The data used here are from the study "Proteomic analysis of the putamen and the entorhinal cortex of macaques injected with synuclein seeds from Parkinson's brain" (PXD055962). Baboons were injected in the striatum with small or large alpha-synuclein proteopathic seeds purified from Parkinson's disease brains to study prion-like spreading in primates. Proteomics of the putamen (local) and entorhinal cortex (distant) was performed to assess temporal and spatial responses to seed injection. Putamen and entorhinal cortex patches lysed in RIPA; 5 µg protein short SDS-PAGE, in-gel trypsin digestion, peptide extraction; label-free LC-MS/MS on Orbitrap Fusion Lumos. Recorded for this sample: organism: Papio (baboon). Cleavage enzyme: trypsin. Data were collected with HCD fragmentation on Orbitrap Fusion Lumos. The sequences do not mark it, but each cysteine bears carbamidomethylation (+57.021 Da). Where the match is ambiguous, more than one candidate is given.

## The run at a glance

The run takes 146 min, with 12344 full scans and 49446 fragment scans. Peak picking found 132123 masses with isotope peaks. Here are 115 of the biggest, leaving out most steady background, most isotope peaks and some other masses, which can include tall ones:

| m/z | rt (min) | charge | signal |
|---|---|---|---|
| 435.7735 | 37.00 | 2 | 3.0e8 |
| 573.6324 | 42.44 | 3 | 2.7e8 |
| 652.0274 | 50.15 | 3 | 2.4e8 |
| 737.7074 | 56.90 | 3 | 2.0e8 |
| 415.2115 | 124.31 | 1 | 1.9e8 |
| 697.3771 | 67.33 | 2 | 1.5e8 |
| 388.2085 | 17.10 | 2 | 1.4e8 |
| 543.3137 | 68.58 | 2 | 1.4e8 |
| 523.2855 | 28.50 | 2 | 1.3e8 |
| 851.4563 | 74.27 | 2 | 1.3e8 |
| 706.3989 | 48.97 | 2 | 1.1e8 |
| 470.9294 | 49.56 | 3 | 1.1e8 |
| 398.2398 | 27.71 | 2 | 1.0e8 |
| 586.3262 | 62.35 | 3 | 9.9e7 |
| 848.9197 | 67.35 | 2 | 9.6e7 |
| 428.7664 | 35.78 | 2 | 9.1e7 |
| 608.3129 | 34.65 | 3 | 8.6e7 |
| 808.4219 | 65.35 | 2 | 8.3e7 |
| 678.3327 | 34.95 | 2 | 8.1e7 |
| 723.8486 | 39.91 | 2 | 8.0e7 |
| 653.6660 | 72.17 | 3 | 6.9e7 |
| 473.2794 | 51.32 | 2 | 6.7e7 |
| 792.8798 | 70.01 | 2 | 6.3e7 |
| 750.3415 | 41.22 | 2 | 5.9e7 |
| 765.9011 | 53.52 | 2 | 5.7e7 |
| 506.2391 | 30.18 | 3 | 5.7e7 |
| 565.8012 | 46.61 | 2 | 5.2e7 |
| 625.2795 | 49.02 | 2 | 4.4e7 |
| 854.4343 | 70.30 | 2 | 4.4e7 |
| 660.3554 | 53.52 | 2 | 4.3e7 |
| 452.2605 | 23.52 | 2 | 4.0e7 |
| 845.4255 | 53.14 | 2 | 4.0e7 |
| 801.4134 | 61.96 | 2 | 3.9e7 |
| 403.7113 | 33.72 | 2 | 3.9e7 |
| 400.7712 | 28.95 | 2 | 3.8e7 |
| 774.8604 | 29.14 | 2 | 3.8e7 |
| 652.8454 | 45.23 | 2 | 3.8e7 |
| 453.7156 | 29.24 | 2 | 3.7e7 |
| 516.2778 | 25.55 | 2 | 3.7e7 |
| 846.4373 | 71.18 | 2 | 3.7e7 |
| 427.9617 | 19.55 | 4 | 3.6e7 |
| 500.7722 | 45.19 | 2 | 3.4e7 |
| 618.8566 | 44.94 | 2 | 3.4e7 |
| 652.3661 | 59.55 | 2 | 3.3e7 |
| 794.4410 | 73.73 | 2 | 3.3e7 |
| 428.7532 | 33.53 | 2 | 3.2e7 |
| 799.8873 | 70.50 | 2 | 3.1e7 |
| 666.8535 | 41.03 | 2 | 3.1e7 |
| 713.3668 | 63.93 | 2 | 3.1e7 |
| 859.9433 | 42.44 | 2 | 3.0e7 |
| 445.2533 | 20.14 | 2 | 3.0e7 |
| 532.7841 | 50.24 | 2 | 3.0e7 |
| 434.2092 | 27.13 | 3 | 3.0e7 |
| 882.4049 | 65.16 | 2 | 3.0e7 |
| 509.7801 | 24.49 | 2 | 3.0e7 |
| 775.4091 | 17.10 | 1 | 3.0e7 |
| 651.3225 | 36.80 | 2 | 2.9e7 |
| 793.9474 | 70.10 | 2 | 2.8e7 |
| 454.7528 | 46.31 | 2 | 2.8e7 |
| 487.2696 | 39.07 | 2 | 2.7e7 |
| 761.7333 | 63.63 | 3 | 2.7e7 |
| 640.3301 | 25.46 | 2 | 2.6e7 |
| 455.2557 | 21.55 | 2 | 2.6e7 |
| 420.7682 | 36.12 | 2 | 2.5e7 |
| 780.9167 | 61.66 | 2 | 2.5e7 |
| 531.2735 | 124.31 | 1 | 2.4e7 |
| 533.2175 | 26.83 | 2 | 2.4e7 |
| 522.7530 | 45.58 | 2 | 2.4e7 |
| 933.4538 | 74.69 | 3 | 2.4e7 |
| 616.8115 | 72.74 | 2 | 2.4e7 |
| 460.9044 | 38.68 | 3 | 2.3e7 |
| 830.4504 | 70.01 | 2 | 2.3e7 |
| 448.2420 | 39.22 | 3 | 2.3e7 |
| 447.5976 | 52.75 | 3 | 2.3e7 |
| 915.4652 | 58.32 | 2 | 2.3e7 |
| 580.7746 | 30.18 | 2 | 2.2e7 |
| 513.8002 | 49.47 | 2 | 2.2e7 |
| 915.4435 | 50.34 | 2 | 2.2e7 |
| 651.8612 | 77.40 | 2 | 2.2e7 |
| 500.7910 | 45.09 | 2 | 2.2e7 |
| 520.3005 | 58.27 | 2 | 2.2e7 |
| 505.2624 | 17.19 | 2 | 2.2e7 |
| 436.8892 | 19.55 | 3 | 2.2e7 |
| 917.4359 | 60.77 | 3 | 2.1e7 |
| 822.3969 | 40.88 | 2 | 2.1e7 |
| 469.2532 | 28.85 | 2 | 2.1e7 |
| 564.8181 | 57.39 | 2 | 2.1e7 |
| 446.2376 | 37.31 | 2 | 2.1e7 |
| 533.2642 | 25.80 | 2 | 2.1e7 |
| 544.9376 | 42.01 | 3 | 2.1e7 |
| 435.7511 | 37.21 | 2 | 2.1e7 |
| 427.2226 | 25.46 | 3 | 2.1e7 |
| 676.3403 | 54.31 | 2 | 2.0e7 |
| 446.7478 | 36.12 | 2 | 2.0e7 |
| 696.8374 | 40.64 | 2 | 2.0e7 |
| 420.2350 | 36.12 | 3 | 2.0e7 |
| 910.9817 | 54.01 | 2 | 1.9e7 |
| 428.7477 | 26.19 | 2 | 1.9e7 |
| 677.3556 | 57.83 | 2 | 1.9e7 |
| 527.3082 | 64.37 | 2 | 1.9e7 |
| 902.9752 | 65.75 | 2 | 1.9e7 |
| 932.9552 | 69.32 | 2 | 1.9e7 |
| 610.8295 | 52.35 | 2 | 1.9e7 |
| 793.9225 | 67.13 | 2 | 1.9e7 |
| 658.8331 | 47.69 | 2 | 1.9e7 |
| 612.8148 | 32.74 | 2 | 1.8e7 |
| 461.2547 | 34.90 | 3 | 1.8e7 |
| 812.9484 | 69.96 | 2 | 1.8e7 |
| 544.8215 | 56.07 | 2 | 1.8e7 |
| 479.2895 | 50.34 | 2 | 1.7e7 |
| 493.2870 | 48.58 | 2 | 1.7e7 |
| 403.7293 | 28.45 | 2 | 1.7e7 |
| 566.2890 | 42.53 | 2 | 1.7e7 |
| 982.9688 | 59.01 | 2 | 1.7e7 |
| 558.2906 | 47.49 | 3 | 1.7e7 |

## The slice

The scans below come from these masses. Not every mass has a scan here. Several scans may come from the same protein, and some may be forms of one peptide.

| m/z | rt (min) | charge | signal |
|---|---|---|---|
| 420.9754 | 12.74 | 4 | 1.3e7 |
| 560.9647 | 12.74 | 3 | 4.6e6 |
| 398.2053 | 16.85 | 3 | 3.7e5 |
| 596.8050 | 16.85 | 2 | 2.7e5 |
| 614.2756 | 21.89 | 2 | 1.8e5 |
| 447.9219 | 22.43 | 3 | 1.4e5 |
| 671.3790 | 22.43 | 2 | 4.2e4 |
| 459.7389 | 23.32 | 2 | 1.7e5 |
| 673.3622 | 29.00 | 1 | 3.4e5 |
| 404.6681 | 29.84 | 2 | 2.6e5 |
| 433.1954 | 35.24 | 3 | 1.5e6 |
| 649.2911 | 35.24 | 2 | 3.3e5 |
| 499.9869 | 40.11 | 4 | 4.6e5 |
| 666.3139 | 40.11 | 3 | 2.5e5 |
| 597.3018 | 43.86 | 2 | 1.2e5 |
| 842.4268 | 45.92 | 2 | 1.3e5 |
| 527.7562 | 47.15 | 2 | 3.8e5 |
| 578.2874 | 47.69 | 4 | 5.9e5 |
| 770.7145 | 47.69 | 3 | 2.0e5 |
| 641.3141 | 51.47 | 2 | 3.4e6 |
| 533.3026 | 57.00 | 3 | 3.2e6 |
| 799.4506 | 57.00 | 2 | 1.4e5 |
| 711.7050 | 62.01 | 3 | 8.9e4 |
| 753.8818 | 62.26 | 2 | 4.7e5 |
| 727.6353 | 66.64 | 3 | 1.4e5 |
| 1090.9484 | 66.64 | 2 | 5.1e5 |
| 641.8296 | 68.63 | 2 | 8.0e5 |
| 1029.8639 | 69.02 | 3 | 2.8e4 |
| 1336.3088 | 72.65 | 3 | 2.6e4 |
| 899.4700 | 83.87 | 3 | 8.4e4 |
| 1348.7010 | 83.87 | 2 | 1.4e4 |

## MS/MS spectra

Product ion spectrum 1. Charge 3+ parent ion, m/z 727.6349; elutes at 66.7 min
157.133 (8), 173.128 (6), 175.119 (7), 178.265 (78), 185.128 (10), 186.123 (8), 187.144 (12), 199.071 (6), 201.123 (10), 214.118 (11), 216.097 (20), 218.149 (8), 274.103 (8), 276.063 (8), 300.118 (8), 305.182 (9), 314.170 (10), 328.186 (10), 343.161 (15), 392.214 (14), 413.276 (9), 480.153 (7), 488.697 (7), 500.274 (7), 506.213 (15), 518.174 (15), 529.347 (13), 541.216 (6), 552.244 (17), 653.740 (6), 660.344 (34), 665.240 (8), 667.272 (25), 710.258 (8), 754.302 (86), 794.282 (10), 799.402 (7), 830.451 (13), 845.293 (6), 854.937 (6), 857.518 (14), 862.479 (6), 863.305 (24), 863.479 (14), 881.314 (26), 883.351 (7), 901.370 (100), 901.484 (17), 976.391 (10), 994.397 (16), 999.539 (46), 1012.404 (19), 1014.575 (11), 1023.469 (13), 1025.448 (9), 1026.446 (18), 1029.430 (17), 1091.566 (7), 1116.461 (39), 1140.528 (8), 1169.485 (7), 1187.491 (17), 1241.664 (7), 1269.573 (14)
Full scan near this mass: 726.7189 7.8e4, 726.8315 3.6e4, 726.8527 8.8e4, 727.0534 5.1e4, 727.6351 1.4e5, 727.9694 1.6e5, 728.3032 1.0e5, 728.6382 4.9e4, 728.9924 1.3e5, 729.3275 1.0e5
Fragment matches:
- 218.149: y2 +AK
- 305.182: y3 +S
- 392.214: y4 +S
- 552.244: y5 +C
- 667.272: y6 +D
- 754.302: y7 +S
- 901.370: y8 +F
- 1029.430: y9 +Q
- 1116.461: y10 +S
- 1187.491: y11 +A
- 274.103: b3 +SGE
- 518.174: b5 +ED
- 665.240: b6 +F
- 794.282: b7 +E
- 881.314: b8 +S
- 994.397: b9 +L
- 201.123: y2-NH3
- 1012.404: y9-NH3
- 506.213: y9-H2O^2
- 1169.485: y11-H2O
- 863.305: b8-H2O
- 976.391: b9-H2O
- 157.133: internal LA-CO
- 185.128: internal LA
- 216.097: internal SQ
- 276.063: internal DC
Putative peptide: SGEEDFESLASQFSDCSSAK
Probability correct: 0.99

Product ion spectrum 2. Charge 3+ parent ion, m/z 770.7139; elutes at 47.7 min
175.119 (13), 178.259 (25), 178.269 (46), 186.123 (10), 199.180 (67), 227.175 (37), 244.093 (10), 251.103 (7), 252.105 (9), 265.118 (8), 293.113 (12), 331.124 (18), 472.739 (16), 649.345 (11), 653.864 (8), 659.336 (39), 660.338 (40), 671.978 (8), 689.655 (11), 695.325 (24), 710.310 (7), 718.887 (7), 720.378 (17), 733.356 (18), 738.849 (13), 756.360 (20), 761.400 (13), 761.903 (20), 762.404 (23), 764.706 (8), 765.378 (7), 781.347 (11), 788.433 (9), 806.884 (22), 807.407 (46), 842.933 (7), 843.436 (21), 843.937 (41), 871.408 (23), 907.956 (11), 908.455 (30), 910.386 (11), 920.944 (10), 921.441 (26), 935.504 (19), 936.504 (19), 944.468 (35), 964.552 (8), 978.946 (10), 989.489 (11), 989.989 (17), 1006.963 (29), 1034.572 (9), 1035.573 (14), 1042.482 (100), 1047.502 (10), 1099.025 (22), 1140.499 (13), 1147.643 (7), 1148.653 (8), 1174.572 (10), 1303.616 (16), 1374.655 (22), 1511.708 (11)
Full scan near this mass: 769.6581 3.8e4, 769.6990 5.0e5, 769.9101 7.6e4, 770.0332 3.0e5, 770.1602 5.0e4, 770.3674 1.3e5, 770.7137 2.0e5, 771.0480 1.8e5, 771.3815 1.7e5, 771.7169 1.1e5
Fragment matches:
- 175.119: y1 +R
- 649.345: y5
- 720.378: y6 +A
- 807.407: y7 +S
- 944.468: y8 +H
- 472.739: y8^2
- 1174.572: y10 +MV
- 1303.616: y11 +E
- 1374.655: y12 +A
- 1511.708: y13 +H
- 756.360: y13^2
- 806.884: y14^2 +T
- 871.408: y15^2 +E
- 920.944: y16^2 +V
- 1006.963: y18^2 +GD
- 1042.482: y19^2 +A
- 695.325: y19^3
- 1099.025: y20^2 +L
- 227.175: b2 +IL
- 199.180: a2
- 764.706: parent-H2O^3
- 244.093: internal AGD
Putative peptide: ILAGDVETHAEMVHSAFQAQR
Probability correct: 0.99

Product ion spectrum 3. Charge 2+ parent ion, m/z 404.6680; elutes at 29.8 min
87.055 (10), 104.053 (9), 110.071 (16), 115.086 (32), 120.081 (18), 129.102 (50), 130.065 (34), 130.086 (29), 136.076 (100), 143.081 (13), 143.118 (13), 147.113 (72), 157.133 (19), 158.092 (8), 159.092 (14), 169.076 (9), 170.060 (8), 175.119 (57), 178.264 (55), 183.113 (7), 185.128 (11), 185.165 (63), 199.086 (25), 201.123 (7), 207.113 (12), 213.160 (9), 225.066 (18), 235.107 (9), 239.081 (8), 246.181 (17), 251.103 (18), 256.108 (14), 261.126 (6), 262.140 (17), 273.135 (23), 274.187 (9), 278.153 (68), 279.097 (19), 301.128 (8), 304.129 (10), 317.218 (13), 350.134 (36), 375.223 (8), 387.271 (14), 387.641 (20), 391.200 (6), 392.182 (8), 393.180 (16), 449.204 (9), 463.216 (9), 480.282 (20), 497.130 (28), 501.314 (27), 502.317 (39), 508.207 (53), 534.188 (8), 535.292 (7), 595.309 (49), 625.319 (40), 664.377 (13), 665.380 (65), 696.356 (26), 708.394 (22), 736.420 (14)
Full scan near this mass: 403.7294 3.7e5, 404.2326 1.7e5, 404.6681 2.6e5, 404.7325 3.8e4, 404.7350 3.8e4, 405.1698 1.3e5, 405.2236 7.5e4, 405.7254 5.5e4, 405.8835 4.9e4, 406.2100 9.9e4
Fragment matches: no assignments
Putative peptide: unassigned

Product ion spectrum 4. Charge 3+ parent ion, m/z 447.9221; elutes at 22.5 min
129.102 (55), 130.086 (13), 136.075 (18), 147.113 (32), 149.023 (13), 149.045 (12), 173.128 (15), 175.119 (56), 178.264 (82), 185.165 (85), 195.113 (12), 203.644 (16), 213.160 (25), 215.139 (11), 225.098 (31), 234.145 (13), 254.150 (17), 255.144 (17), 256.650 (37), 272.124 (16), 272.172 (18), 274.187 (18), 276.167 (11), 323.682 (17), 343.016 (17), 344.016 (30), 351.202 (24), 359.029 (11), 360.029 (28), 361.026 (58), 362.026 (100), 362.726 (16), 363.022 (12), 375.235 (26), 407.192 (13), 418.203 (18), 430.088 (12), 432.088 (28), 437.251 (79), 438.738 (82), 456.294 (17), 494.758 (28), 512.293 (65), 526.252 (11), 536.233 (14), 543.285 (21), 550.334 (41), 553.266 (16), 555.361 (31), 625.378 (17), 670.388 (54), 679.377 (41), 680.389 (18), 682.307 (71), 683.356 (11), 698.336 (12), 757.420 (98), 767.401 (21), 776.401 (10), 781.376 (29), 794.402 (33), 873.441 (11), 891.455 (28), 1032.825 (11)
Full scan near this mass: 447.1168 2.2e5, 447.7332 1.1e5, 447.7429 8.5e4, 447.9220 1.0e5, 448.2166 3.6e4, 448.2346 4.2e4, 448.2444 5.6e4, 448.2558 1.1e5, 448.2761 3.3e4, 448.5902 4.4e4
Fragment matches:
- 175.119: y1 +R
- 274.187: y2 +V
- 437.251: y3 +Y
- 550.334: y4 +I
- 679.377: y5 +E
- 794.402: y6 +D
- 891.455: y7 +P
- 494.758: y8^2 +P
- 543.285: y9^2 +P
- 129.102: b2^2 +KK
- 776.401: y6-H2O
- 873.441: y7-H2O
- 323.682: b6-NH3^2
- 407.192: internal PPPD
- 536.233: internal PPPDE
- 136.075: imm. Y
Putative peptide: KKPPPDEIYVR
Probability correct: 0.99

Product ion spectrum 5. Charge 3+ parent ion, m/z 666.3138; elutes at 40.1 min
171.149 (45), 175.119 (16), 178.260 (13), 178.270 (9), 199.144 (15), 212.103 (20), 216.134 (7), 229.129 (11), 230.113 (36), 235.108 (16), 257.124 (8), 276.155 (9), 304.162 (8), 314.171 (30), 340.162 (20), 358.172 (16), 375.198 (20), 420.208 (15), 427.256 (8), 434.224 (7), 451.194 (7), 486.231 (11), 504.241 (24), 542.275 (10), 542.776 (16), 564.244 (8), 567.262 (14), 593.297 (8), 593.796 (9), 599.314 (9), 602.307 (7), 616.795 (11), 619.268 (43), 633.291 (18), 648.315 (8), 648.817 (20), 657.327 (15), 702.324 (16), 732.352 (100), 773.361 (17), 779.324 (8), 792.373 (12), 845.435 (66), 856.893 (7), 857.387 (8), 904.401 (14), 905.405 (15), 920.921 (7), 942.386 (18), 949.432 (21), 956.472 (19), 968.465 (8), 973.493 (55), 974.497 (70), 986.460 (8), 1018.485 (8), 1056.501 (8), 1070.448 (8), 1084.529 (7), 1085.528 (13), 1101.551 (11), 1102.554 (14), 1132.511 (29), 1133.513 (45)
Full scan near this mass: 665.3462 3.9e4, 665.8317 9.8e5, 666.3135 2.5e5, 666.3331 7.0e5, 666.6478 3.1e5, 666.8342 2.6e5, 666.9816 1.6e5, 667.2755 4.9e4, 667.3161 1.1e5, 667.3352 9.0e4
Fragment matches:
- 175.119: y1 +R
- 304.162: y2 +E
- 564.244: y4 +EM
- 420.208: y6^2 +FK
- 792.373: y13^2
- 856.893: y14^2 +E
- 920.921: y16^2 +GA
- 949.432: y17^2 +G
- 633.291: y17^3
- 773.361: b15-NH3^2
Putative peptide: VGGAEGTKLDDDFKEMER
Probability correct: 0.90

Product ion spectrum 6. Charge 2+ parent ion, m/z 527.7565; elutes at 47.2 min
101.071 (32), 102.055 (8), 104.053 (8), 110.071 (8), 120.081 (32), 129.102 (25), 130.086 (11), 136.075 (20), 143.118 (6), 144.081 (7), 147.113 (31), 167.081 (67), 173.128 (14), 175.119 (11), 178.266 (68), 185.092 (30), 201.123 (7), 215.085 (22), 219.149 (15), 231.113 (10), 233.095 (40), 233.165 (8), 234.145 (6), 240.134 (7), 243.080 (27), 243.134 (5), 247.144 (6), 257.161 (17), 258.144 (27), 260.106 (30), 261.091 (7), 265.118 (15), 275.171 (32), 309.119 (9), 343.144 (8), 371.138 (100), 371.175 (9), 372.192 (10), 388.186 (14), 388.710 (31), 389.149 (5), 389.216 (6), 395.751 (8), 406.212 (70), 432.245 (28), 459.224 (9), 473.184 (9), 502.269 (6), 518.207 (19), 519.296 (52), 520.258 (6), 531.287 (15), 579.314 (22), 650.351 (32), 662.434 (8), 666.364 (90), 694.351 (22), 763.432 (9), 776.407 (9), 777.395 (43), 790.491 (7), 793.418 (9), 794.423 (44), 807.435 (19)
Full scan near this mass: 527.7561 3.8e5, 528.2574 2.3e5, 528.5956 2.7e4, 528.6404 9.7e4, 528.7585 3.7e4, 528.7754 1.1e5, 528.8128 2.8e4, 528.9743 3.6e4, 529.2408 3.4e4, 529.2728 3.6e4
Fragment matches:
- 147.113: y1 +K
- 275.171: y2 +Q
- 406.212: y3 +M
- 519.296: y4 +L
- 666.364: y5 +F
- 794.423: y6 +Q
- 261.091: b2 +EM
- 389.149: b3 +Q
- 129.102: y1-H2O
- 130.086: y1-NH3
- 257.161: y2-H2O
- 258.144: y2-NH3
- 502.269: y4-NH3
- 777.395: y6-NH3
- 243.080: b2-H2O
- 371.138: b3-H2O
- 518.207: b4-H2O
- 102.055: a1
- 233.095: a2
- 260.106: internal MQ
- 389.216: internal QFL
- 520.258: internal MQFL
- 101.071: imm. Q
- 104.053: imm. M
- 120.081: imm. F
Putative peptide: EMQFLMQK
Probability correct: 0.99

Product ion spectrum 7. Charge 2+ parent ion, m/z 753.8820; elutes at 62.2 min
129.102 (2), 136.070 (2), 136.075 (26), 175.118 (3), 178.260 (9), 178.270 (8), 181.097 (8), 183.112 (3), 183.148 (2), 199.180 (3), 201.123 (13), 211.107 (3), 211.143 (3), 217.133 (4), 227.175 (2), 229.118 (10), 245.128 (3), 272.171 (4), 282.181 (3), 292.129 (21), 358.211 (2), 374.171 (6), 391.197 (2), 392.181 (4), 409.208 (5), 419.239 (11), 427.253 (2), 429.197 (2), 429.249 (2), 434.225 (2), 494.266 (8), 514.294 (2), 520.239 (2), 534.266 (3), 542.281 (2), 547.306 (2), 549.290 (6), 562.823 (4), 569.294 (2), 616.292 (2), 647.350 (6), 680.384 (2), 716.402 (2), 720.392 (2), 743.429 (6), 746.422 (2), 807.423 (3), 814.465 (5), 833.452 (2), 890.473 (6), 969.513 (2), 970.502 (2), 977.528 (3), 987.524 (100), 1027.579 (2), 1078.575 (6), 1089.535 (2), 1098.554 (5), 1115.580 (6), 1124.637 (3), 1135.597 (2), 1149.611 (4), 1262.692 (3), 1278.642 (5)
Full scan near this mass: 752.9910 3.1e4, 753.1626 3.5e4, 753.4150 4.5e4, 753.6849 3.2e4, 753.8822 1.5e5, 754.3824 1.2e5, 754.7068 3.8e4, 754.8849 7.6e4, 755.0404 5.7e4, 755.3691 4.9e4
Fragment matches:
- 175.118: y1 +R
- 272.171: y2 +P
- 419.239: y3 +F
- 534.266: y4 +D
- 647.350: y5 +L
- 746.422: y6 +V
- 833.452: y7 +S
- 890.473: y8 +G
- 987.524: y9 +P
- 494.266: y9^2
- 1115.580: y10 +Q
- 1278.642: y11 +Y
- 229.118: b2 +EV
- 392.181: b3 +Y
- 520.239: b4 +Q
- 969.513: y9-H2O
- 970.502: y9-NH3
- 1098.554: y10-NH3
- 549.290: y10-H2O^2
- 211.107: b2-H2O
- 374.171: b3-H2O
- 201.123: a2
- 217.133: internal FP-CO
- 245.128: internal FP
- 292.129: internal YQ
- 391.197: internal VYQ
- 569.294: internal PGSVLD
- 136.075: imm. Y
Putative peptide: EVYQPGSVLDFPR
Probability correct: 0.99
Probably co-isolated: GENQGQTFTCGSALSPITDFK [z=3] - y3 409.208, y6 720.392, y7 807.423, y10 1078.575, y11 1135.597

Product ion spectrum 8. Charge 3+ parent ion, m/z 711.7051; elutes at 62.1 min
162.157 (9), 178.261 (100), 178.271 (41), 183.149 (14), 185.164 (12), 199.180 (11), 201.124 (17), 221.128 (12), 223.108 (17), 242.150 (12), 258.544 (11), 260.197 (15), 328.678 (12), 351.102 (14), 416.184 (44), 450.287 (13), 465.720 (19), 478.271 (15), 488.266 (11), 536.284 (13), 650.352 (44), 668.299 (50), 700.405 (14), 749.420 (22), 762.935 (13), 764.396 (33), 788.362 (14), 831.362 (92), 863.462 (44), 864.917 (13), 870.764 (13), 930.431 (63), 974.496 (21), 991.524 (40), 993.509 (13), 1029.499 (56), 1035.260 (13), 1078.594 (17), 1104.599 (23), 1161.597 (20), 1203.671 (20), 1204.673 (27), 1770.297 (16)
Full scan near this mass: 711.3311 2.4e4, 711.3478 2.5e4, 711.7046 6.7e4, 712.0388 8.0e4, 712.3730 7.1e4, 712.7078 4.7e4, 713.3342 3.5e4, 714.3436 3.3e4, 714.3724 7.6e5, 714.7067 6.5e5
Fragment matches:
- 260.197: y2 +IK
- 478.271: y4 +MS
- 650.352: y6 +AT
- 749.420: y7 +V
- 863.462: y8 +N
- 991.524: y9 +Q
- 1104.599: y10 +L
- 1203.671: y11 +V
- 668.299: b6
- 831.362: b7 +Y
- 416.184: b7^2
- 930.431: b8 +V
- 465.720: b8^2
- 1029.499: b9 +V
- 974.496: y9-NH3
- 201.124: internal SI
- 242.150: internal LQ
- 1204.673: y11 isotope
Putative peptide: SHSEVQYVVLQNVATMSIK
Probability correct: 0.99

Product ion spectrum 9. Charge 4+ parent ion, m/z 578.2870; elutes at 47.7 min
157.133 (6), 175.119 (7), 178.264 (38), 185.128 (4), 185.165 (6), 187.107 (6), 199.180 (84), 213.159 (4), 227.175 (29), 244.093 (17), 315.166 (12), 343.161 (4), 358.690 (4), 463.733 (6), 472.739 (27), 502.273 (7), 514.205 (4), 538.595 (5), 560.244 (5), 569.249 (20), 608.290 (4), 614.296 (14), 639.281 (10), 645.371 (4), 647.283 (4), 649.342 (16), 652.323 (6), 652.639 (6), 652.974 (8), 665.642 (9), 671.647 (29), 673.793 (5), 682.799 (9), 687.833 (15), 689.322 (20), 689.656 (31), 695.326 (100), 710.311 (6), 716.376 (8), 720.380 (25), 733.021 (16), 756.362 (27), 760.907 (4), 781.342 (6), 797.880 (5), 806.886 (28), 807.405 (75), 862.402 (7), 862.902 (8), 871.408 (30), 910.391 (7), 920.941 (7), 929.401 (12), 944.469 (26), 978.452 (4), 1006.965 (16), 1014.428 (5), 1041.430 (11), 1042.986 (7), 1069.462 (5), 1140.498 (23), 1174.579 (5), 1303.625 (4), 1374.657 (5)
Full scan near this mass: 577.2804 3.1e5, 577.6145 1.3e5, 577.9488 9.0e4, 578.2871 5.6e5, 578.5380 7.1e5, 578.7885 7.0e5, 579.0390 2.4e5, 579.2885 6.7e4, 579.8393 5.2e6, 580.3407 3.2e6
The same neutral mass as scan 2, in a different charge state and at about the same time. The peaks in common include scan 2's y11, y12, y13^2, y14^2, y15^2, y16^2, y18^2 and y19^3.
Fragment matches:
- 175.119: y1 +R
- 502.273: y4 +QAQ
- 649.342: y5 +F
- 720.380: y6 +A
- 807.405: y7 +S
- 944.469: y8 +H
- 472.739: y8^2
- 1174.579: y10 +MV
- 1303.625: y11 +E
- 1374.657: y12 +A
- 687.833: y12^2
- 756.362: y13^2 +H
- 806.886: y14^2 +T
- 871.408: y15^2 +E
- 920.941: y16^2 +V
- 614.296: y16^3
- 978.452: y17^2 +D
- 652.639: y17^3
- 1006.965: y18^2 +G
- 671.647: y18^3
- 695.326: y19^3 +A
- 733.021: y20^3 +L
- 227.175: b2 +IL
- 463.733: y8-H2O^2
- 797.880: y14-H2O^2
- 862.402: y15-H2O^2
- 862.902: y15-NH3^2
- 199.180: a2
- 157.133: internal LA-CO
- 185.128: internal LA
- 244.093: internal AGD
- 343.161: internal AGDV
- 652.974: y17^3 isotope
Putative peptide: ILAGDVETHAEMVHSAFQAQR
Probability correct: 0.99

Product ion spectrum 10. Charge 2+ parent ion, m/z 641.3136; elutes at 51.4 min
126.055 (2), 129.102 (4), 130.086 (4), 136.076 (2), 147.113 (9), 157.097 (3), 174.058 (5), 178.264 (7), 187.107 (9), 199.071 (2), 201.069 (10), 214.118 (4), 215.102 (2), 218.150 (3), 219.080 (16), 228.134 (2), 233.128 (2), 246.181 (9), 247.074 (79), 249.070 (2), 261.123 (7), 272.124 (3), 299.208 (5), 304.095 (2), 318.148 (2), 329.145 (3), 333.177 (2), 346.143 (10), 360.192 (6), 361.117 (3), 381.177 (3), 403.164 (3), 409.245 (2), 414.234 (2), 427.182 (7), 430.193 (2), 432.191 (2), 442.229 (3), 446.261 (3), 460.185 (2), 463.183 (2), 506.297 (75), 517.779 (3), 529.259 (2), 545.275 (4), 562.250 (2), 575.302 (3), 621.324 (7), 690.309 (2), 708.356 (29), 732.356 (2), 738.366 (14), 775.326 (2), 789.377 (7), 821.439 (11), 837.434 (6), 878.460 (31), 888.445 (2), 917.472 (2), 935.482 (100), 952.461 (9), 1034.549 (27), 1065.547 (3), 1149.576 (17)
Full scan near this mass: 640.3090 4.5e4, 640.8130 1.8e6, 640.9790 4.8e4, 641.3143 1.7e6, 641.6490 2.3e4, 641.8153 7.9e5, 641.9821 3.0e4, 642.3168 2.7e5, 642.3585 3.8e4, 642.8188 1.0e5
Fragment matches:
- 147.113: y1 +K
- 218.150: y2 +A
- 333.177: y3 +D
- 446.261: y4 +L
- 575.302: y5 +E
- 738.366: y6 +Y
- 837.434: y7 +V
- 952.461: y8 +D
- 1065.547: y9 +L
- 129.102: y1-H2O
- 130.086: y1-NH3
- 199.071: b2-H2O
- 427.182: b4-H2O
- 136.076: imm. Y
Putative peptide: ESLDVYELDAK
Probability correct: 0.90
Probably co-isolated: MDVGGLSDPYVK [z=2] - y2 246.181, b2 247.074, b3 346.143, b4 403.164, y3 409.245, b5 460.185, y4 506.297, y5 621.324, y6 708.356, b8 775.326, y7 821.439, y8 878.460, y9 935.482, y10 1034.549, y11 1149.576

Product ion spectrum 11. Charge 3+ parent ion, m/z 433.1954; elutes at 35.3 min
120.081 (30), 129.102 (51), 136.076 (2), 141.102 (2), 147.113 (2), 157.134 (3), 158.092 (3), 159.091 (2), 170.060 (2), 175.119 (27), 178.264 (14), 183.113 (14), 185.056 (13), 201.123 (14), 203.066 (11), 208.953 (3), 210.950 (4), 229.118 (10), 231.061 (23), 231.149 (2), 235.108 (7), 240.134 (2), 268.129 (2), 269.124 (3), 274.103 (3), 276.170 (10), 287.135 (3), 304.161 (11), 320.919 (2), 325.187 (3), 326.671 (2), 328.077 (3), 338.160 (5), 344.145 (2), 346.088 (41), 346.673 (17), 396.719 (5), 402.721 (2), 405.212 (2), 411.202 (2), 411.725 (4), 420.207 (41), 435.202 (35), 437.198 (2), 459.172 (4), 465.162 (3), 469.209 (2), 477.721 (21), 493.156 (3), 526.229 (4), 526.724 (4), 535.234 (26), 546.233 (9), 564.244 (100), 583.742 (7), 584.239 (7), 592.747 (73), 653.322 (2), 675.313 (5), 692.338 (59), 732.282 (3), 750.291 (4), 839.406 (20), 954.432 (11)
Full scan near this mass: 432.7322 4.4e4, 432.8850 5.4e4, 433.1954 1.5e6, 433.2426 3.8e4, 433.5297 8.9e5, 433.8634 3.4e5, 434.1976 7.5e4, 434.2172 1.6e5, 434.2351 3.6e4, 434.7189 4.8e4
Relative to scan 5, this peptide measures about 699.36 Da lighter. The peaks in common include scan 5's y1, y2, y4 and y6^2.
Fragment matches:
- 175.119: y1 +R
- 304.161: y2 +E
- 435.202: y3 +M
- 564.244: y4 +E
- 692.338: y5 +K
- 346.673: y5^2
- 839.406: y6 +F
- 420.207: y6^2
- 954.432: y7 +D
- 477.721: y7^2
- 535.234: y8^2 +D
- 592.747: y9^2 +D
- 229.118: b2 +LD
- 344.145: b3 +D
- 459.172: b4 +D
- 158.092: y1-NH3
- 287.135: y2-NH3
- 546.233: y4-H2O
- 675.313: y5-NH3
- 338.160: y5-NH3^2
- 411.202: y6-H2O^2
- 469.209: y7-NH3^2
- 526.229: y8-H2O^2
- 526.724: y8-NH3^2
- 583.742: y9-H2O^2
- 584.239: y9-NH3^2
- 201.123: a2
- 203.066: internal DD-CO
- 231.061: internal DD
- 276.170: internal FK
- 346.088: internal DDD
- 405.212: internal FKE
- 493.156: internal DDDF
- 120.081: imm. F
Putative peptide: LDDDFKEMER
Probability correct: 0.99

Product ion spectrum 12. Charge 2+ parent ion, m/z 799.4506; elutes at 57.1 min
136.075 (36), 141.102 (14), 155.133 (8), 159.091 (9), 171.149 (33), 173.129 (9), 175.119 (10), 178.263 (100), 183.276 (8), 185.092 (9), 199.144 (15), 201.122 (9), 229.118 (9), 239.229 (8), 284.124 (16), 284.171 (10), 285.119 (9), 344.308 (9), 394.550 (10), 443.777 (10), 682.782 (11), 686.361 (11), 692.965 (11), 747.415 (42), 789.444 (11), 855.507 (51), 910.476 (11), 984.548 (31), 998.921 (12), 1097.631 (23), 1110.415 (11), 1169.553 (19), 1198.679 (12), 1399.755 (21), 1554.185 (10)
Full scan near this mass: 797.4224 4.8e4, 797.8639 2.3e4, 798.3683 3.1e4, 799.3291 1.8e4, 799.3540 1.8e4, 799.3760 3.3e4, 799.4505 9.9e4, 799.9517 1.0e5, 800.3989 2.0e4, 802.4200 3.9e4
Fragment matches:
- 284.171: y2 +HK
- 855.507: y7
- 984.548: y8 +E
- 1097.631: y9 +I
- 1198.679: y10 +T
- 1399.755: y12 +SN
- 199.144: b2 +VV
- 171.149: a2
Putative peptide: VVSNTIEPLTLFHK
Probability correct: 0.90

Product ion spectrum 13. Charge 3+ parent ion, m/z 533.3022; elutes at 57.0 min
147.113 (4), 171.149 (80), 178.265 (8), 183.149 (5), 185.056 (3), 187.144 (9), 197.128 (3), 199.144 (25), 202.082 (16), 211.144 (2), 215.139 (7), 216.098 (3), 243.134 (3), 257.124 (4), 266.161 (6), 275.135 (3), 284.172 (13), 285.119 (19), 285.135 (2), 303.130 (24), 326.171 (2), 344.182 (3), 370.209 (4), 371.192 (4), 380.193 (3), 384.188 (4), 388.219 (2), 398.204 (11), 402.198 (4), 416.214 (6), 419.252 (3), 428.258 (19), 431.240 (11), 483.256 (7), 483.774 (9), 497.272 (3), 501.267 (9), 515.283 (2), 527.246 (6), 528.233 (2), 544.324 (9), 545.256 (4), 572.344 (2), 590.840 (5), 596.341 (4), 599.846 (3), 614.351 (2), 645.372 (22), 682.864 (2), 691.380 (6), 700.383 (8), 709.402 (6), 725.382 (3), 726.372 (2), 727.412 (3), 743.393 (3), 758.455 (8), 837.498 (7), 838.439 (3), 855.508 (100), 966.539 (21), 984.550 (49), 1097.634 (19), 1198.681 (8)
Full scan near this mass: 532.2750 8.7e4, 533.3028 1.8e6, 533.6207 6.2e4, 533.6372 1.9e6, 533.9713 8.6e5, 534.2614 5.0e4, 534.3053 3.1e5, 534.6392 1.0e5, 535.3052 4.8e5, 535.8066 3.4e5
The same neutral mass as scan 12, at another charge and at about the same time. Recurring here: that scan's b2, y2, y7, y8, y9 and y10.
Fragment matches:
- 147.113: y1 +K
- 284.172: y2 +H
- 431.240: y3 +F
- 544.324: y4 +L
- 645.372: y5 +T
- 758.455: y6 +L
- 855.508: y7 +P
- 428.258: y7^2
- 984.550: y8 +E
- 1097.634: y9 +I
- 1198.681: y10 +T
- 599.846: y10^2
- 700.383: y12^2 +SN
- 199.144: b2 +VV
- 501.267: b5 +SNT
- 614.351: b6 +I
- 743.393: b7 +E
- 266.161: y2-H2O
- 837.498: y7-H2O
- 419.252: y7-H2O^2
- 966.539: y8-H2O
- 483.774: y8-H2O^2
- 590.840: y10-H2O^2
- 691.380: y12-H2O^2
- 483.256: b5-H2O
- 596.341: b6-H2O
- 725.382: b7-H2O
- 726.372: b7-NH3
- 171.149: a2
- 183.149: internal PL-CO
- 187.144: internal TI-CO
- 197.128: internal TI-H2O
- 202.082: internal SN
- 211.144: internal PL
- 215.139: internal TI
- 216.098: internal NT
- 243.134: internal IE
- 285.119: internal SNT-H2O
- 285.135: internal FH
- 303.130: internal SNT
- 326.171: internal TIE-H2O
- 344.182: internal TIE
- 402.198: internal VSNT
- 416.214: internal SNTI
- 572.344: internal PLTLF
- 709.402: internal PLTLFH
Putative peptide: VVSNTIEPLTLFHK
Probability correct: 0.99

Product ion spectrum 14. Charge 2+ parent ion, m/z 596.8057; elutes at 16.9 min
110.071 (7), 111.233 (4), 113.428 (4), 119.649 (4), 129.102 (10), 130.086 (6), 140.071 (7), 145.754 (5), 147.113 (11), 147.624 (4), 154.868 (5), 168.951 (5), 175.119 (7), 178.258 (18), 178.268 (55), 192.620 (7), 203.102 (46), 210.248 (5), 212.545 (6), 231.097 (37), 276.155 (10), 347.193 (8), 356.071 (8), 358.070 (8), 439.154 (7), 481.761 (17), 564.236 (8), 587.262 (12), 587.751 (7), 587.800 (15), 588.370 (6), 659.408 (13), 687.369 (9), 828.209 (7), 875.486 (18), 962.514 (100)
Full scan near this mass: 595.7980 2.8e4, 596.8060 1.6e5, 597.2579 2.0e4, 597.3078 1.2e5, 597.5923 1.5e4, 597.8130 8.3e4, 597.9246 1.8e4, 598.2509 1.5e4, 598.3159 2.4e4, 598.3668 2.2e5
Fragment matches:
- 147.113: y1 +K
- 276.155: y2 +E
- 347.193: y3 +A
- 588.370: y5 +LK
- 659.408: y6 +A
- 875.486: y8 +SE
- 962.514: y9 +S
- 481.761: y9^2
- 231.097: b2 +TE
- 129.102: y1-H2O
- 130.086: y1-NH3
- 203.102: a2
- 587.800: parent-H2O^2
Putative peptide: TESSEALKAEK
Probability correct: 0.99

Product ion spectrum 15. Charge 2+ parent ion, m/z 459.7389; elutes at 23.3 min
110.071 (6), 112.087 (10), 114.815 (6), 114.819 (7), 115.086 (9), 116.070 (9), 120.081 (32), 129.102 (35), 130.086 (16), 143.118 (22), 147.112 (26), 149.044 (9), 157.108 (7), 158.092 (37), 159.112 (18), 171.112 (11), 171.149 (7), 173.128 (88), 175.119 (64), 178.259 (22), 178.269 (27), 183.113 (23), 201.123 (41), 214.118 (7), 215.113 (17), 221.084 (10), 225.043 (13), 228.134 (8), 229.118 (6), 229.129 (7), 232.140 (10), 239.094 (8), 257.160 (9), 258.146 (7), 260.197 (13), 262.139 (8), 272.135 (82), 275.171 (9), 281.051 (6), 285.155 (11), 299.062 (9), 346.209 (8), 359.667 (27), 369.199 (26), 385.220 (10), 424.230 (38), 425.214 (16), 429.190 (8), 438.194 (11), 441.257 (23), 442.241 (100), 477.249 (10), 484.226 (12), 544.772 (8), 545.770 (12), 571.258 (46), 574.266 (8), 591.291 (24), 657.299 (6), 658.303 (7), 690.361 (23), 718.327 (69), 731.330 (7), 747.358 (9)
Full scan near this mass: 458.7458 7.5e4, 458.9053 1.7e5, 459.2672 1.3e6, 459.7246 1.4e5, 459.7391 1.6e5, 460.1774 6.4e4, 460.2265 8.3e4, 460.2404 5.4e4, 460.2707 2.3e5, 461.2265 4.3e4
Fragment matches:
- 147.112: y1 +K
- 275.171: y2 +Q
- 346.209: y3 +A
- 477.249: y4 +M
- 591.291: y5 +N
- 690.361: y6 +V
- 229.118: b2 +EV
- 129.102: y1-H2O
- 130.086: y1-NH3
- 257.160: y2-H2O
- 258.146: y2-NH3
- 574.266: y5-NH3
- 201.123: a2
Putative peptide: EVVNMAQK
Probability correct: 0.90

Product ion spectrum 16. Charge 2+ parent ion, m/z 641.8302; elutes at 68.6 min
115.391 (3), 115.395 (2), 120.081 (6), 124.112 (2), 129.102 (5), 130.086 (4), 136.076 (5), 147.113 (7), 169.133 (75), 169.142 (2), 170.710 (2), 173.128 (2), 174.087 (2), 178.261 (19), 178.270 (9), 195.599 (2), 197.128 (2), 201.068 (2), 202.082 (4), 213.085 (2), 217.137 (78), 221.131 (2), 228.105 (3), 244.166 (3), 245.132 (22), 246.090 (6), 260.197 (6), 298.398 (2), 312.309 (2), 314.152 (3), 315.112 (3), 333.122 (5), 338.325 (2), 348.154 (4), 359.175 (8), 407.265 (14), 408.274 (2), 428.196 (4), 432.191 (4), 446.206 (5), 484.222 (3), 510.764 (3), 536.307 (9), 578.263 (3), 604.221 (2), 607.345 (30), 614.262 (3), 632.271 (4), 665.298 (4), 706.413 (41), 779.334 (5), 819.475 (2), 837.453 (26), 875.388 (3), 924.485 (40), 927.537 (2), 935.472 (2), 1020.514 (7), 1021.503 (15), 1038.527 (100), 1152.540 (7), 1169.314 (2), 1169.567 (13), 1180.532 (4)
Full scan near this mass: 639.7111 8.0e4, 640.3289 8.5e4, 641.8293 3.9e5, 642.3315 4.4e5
Fragment matches:
- 147.113: y1 +K
- 260.197: y2 +L
- 407.265: y3 +F
- 536.307: y4 +E
- 607.345: y5 +A
- 706.413: y6 +V
- 837.453: y7 +M
- 924.485: y8 +S
- 1038.527: y9 +N
- 1169.567: y10 +M
- 245.132: b2 +LM
- 359.175: b3 +N
- 446.206: b4 +S
- 129.102: y1-H2O
- 130.086: y1-NH3
- 1020.514: y9-H2O
- 1021.503: y9-NH3
- 510.764: y9-H2O^2
- 1152.540: y10-NH3
- 428.196: b4-H2O
- 217.137: a2
- 174.087: internal NS-CO
- 202.082: internal NS
- 246.090: internal MN
- 315.112: internal MNS-H2O
- 333.122: internal MNS
- 348.154: internal AEF
- 432.191: internal NSMV
- 120.081: imm. F
Putative peptide: LMNSMVAEFLK
Probability correct: 0.99

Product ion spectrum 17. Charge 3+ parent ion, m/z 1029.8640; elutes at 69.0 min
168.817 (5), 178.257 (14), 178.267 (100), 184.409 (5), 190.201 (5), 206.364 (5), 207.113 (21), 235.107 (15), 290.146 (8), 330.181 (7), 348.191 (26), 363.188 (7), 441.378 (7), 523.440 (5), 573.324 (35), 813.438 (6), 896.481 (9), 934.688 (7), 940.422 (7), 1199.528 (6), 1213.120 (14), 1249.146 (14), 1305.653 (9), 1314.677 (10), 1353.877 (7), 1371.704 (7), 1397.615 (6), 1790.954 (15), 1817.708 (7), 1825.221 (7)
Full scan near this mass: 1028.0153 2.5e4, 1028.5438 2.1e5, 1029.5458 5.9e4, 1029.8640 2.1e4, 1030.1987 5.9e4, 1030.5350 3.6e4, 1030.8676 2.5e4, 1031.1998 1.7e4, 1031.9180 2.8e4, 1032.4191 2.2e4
Fragment matches:
- 363.188: y3 +SEK
- 573.324: y5 +PI
- 1790.954: y16
- 1213.120: y21^2
- 235.107: b2 +SF
- 348.191: b3 +L
- 1305.653: y23-NH3^2
- 330.181: b3-H2O
- 207.113: a2
Putative peptide: SFLLMASQYQQPHENDVATLLKPISEK
Probability correct: 0.60

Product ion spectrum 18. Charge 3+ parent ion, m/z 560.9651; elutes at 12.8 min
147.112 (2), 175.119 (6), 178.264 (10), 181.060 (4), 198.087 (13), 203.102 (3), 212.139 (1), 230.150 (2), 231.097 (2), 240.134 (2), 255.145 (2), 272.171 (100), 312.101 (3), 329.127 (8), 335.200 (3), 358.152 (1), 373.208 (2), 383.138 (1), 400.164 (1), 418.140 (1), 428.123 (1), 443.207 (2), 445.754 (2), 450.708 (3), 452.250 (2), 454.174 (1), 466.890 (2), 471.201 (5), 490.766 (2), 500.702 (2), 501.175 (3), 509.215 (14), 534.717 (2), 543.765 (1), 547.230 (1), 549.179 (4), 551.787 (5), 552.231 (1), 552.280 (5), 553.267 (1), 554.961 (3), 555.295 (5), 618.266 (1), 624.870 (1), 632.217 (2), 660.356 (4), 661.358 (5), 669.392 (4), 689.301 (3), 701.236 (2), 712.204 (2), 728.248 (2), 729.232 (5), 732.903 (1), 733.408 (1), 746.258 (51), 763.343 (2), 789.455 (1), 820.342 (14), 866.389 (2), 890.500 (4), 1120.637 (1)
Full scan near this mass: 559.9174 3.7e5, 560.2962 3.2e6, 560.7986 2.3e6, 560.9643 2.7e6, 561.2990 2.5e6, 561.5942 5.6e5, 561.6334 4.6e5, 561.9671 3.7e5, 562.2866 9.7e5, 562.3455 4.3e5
Fragment matches:
- 147.112: y1 +K
- 373.208: y3 +PE
- 669.392: y6 +PAK
- 335.200: y6^2
- 1120.637: y10
- 624.870: y11^2 +K
- 732.903: y13^2 +SE
- 866.389: b8-H2O
- 554.961: parent-H2O^3
- 555.295: parent-H2O^3 isotope
- 733.408: y13^2 isotope
Putative peptide: ESSEKPPEKPAKPEK
Probability correct: 0.90

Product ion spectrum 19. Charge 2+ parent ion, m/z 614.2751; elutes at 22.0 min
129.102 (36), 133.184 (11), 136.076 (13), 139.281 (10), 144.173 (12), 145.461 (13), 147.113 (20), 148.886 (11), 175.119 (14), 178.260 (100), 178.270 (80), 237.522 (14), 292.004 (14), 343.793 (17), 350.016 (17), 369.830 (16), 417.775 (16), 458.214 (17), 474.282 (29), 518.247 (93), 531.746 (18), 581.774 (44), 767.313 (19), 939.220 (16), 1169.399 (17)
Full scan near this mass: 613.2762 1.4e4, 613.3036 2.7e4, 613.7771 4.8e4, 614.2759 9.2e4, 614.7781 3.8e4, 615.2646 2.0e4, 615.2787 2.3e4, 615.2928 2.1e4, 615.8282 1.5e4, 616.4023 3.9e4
Fragment matches: no assignments
Putative peptide: not identified

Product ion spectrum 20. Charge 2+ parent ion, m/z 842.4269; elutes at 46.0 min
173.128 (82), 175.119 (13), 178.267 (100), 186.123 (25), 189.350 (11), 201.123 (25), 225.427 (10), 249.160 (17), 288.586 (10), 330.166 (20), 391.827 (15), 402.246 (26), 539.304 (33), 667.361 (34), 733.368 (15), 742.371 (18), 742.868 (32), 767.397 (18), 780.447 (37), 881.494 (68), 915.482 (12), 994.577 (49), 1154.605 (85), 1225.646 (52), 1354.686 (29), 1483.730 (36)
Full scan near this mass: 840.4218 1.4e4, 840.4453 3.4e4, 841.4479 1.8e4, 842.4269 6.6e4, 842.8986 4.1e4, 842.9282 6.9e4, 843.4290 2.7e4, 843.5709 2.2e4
Fragment matches:
- 175.119: y1 +R
- 402.246: y3 +LN
- 539.304: y4 +H
- 667.361: y5 +Q
- 780.447: y6 +L
- 881.494: y7 +T
- 994.577: y8 +L
- 1154.605: y9 +C
- 1225.646: y10 +A
- 1354.686: y11 +E
- 1483.730: y12 +E
- 742.371: y12^2
- 201.123: b2 +SI
- 330.166: b3 +E
- 733.368: y12-H2O^2
- 173.128: a2
Putative peptide: SIEEACLTLQHLNR
Probability correct: 0.99

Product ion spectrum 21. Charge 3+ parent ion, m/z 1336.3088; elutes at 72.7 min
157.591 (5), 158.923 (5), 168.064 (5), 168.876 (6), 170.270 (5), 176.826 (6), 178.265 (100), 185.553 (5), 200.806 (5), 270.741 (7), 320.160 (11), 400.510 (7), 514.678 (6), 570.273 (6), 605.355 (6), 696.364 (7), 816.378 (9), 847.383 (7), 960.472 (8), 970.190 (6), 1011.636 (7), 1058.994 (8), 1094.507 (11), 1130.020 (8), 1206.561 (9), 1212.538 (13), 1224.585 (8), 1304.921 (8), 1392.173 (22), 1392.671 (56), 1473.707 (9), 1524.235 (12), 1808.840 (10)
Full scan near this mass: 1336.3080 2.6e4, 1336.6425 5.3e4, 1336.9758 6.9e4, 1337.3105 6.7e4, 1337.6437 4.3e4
Fragment matches:
- 1212.538: y11
- 1058.994: y19^2
- 1094.507: y20^2 +A
- 1130.020: y21^2 +A
- 1392.173: y26^2
- 1473.707: y27^2 +Y
- 1524.235: y28^2 +T
- 1808.840: y33^2
- 320.160: b3 +VYG
- 847.383: b8
- 960.472: b9 +L
- 1224.585: b11 +TY
- 1206.561: b11-H2O
- 570.273: internal PETEL
- 1392.671: y26^2 isotope
Putative peptide: VYGAPETELTYPTNIVAAPLAEEEHVSSATSITECD(+14.02)K
Probability correct: 0.20
Alternative assignments: VYGAPETELTYPTNIVAAPLAEEEHVSSATSITE(+14.02)CDK (0.15)
The site of the modification is ambiguous.

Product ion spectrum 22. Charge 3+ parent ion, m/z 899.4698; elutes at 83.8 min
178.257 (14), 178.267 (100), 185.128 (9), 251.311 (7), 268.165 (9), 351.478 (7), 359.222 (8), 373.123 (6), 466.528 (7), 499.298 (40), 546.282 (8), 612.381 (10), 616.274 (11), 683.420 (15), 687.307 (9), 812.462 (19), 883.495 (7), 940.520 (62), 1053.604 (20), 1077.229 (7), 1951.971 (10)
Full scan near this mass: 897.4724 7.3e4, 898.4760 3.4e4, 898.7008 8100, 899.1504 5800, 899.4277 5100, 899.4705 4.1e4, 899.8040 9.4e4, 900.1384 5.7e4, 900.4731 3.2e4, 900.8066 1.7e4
Fragment matches:
- 499.298: y5
- 612.381: y6 +L
- 683.420: y7 +A
- 812.462: y8 +E
- 883.495: y9 +A
- 940.520: y10 +G
- 1053.604: y11 +L
- 185.128: b2 +AI
- 268.165: internal GPI
Putative peptide: AIVFETMEAGEPTGPILGAEALPGGLR
Probability correct: 0.90

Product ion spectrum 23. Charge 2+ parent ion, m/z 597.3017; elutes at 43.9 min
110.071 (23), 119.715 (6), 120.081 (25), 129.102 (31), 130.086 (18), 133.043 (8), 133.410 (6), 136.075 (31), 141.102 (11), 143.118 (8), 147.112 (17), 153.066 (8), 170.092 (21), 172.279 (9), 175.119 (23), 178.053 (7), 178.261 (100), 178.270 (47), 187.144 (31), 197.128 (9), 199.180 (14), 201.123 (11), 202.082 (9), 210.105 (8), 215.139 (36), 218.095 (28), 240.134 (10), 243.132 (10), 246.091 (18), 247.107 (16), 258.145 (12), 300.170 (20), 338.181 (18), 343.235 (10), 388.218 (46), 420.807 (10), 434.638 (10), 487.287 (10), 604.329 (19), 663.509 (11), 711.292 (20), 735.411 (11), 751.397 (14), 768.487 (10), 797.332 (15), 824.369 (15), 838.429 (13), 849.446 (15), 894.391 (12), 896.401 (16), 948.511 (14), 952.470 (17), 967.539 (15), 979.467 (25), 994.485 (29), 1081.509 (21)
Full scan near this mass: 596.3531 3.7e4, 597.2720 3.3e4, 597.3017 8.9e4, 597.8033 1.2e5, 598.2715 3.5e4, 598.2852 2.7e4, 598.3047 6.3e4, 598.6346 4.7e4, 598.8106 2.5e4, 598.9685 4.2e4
Fragment matches:
- 147.112: y1 +K
- 388.218: y4 +PSG
- 487.287: y5 +V
- 849.446: y8 +NTF
- 948.511: y9 +V
- 246.091: b2 +NM
- 129.102: y1-H2O
- 130.086: y1-NH3
- 218.095: a2
- 120.081: imm. F
Putative peptide: NMVNTFVPSGK
Probability correct: 0.99

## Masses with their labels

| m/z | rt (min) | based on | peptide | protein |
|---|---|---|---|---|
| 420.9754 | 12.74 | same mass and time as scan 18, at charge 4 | ESSEKPPEKPAKPEK | MAP1A |
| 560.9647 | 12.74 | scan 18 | ESSEKPPEKPAKPEK | MAP1A |
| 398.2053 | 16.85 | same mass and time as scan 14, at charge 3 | TESSEALKAEK | MAP1A |
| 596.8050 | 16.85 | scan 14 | TESSEALKAEK | MAP1A |
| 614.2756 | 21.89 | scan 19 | no label | - |
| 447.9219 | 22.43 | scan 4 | KKPPPDEIYVR | GSTA4 |
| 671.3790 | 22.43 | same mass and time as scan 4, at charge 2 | KKPPPDEIYVR | GSTA4 |
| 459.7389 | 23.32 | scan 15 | EVVNMAQK | GSTA4 |
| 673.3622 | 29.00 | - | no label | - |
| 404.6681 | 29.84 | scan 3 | no label | - |
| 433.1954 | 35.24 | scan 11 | LDDDFKEMER | SH3GL2 |
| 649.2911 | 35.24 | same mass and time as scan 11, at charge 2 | LDDDFKEMER | SH3GL2 |
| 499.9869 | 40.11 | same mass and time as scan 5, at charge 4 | VGGAEGTKLDDDFKEMER | SH3GL2 |
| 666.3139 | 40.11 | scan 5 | VGGAEGTKLDDDFKEMER | SH3GL2 |
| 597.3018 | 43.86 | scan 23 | NMVNTFVPSGK | ASAH1 |
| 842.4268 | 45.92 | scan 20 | SIEEACLTLQHLNR | MAP1A |
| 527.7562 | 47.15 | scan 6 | EMQFLMQK | MAP1A |
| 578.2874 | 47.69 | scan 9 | ILAGDVETHAEMVHSAFQAQR | CAP2 |
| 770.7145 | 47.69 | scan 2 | ILAGDVETHAEMVHSAFQAQR | CAP2 |
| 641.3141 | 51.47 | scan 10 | ESLDVYELDAK | ASAH1 |
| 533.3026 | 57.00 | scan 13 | VVSNTIEPLTLFHK | MAP1A |
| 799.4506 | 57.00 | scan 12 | VVSNTIEPLTLFHK | MAP1A |
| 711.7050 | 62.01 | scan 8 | SHSEVQYVVLQNVATMSIK | AP3B2 |
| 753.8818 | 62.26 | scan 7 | EVYQPGSVLDFPR | GNL1 |
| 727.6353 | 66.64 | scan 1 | SGEEDFESLASQFSDCSSAK | PIN1 |
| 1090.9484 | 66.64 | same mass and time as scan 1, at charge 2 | SGEEDFESLASQFSDCSSAK | PIN1 |
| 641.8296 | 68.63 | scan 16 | LMNSMVAEFLK | CAP2 |
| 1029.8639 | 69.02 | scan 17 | SFLLMASQYQQPHENDVATLLKPISEK (uncertain) | CAP2, if the peptide is right |
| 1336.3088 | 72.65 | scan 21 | VYGAPETELTYPTNIVAAPLAEEEHVSSATSITECD(+14.02)K (only a guess) | MAP1A, if the peptide is right |
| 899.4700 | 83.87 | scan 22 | AIVFETMEAGEPTGPILGAEALPGGLR | MAP1A |
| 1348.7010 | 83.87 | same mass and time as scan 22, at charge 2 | AIVFETMEAGEPTGPILGAEALPGGLR | MAP1A |

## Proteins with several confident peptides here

- Scans 2, 9 and 16: 2 peptides of Adenylyl cyclase-associated protein (CAP2, A0A096NL41, Papio anubis). These scans cover residues 52-62 and 66-86 of its 477 residues. Scan 17 may belong here too.
- Scans 4 and 15: 2 peptides of glutathione transferase (GSTA4, A0A8I5NW93, Papio anubis). These scans cover residues 144-151 and 228-238 of its 246 residues.
- Scans 5 and 11: 2 peptides of SH3 domain containing GRB2 like 2, endophilin A1 (SH3GL2, A0A2I3MK86, Papio anubis). These scans cover residues 22-39 of its 353 residues.
- Scans 6, 12, 13, 14, 18, 20 and 22: 6 peptides of Microtubule-associated protein 1A (Predicted) (MAP1A, A9X1B4, Papio anubis). These scans cover residues 155-168, 179-192, 211-218, 365-379, 382-392 and 1097-1123 of its 2818 residues. Scan 21 may belong here too.
- Scans 10 and 23: 2 peptides of Acid ceramidase (ASAH1, A0A2I3NBT2, Papio anubis). These scans cover residues 98-108 and 316-326 of its 411 residues.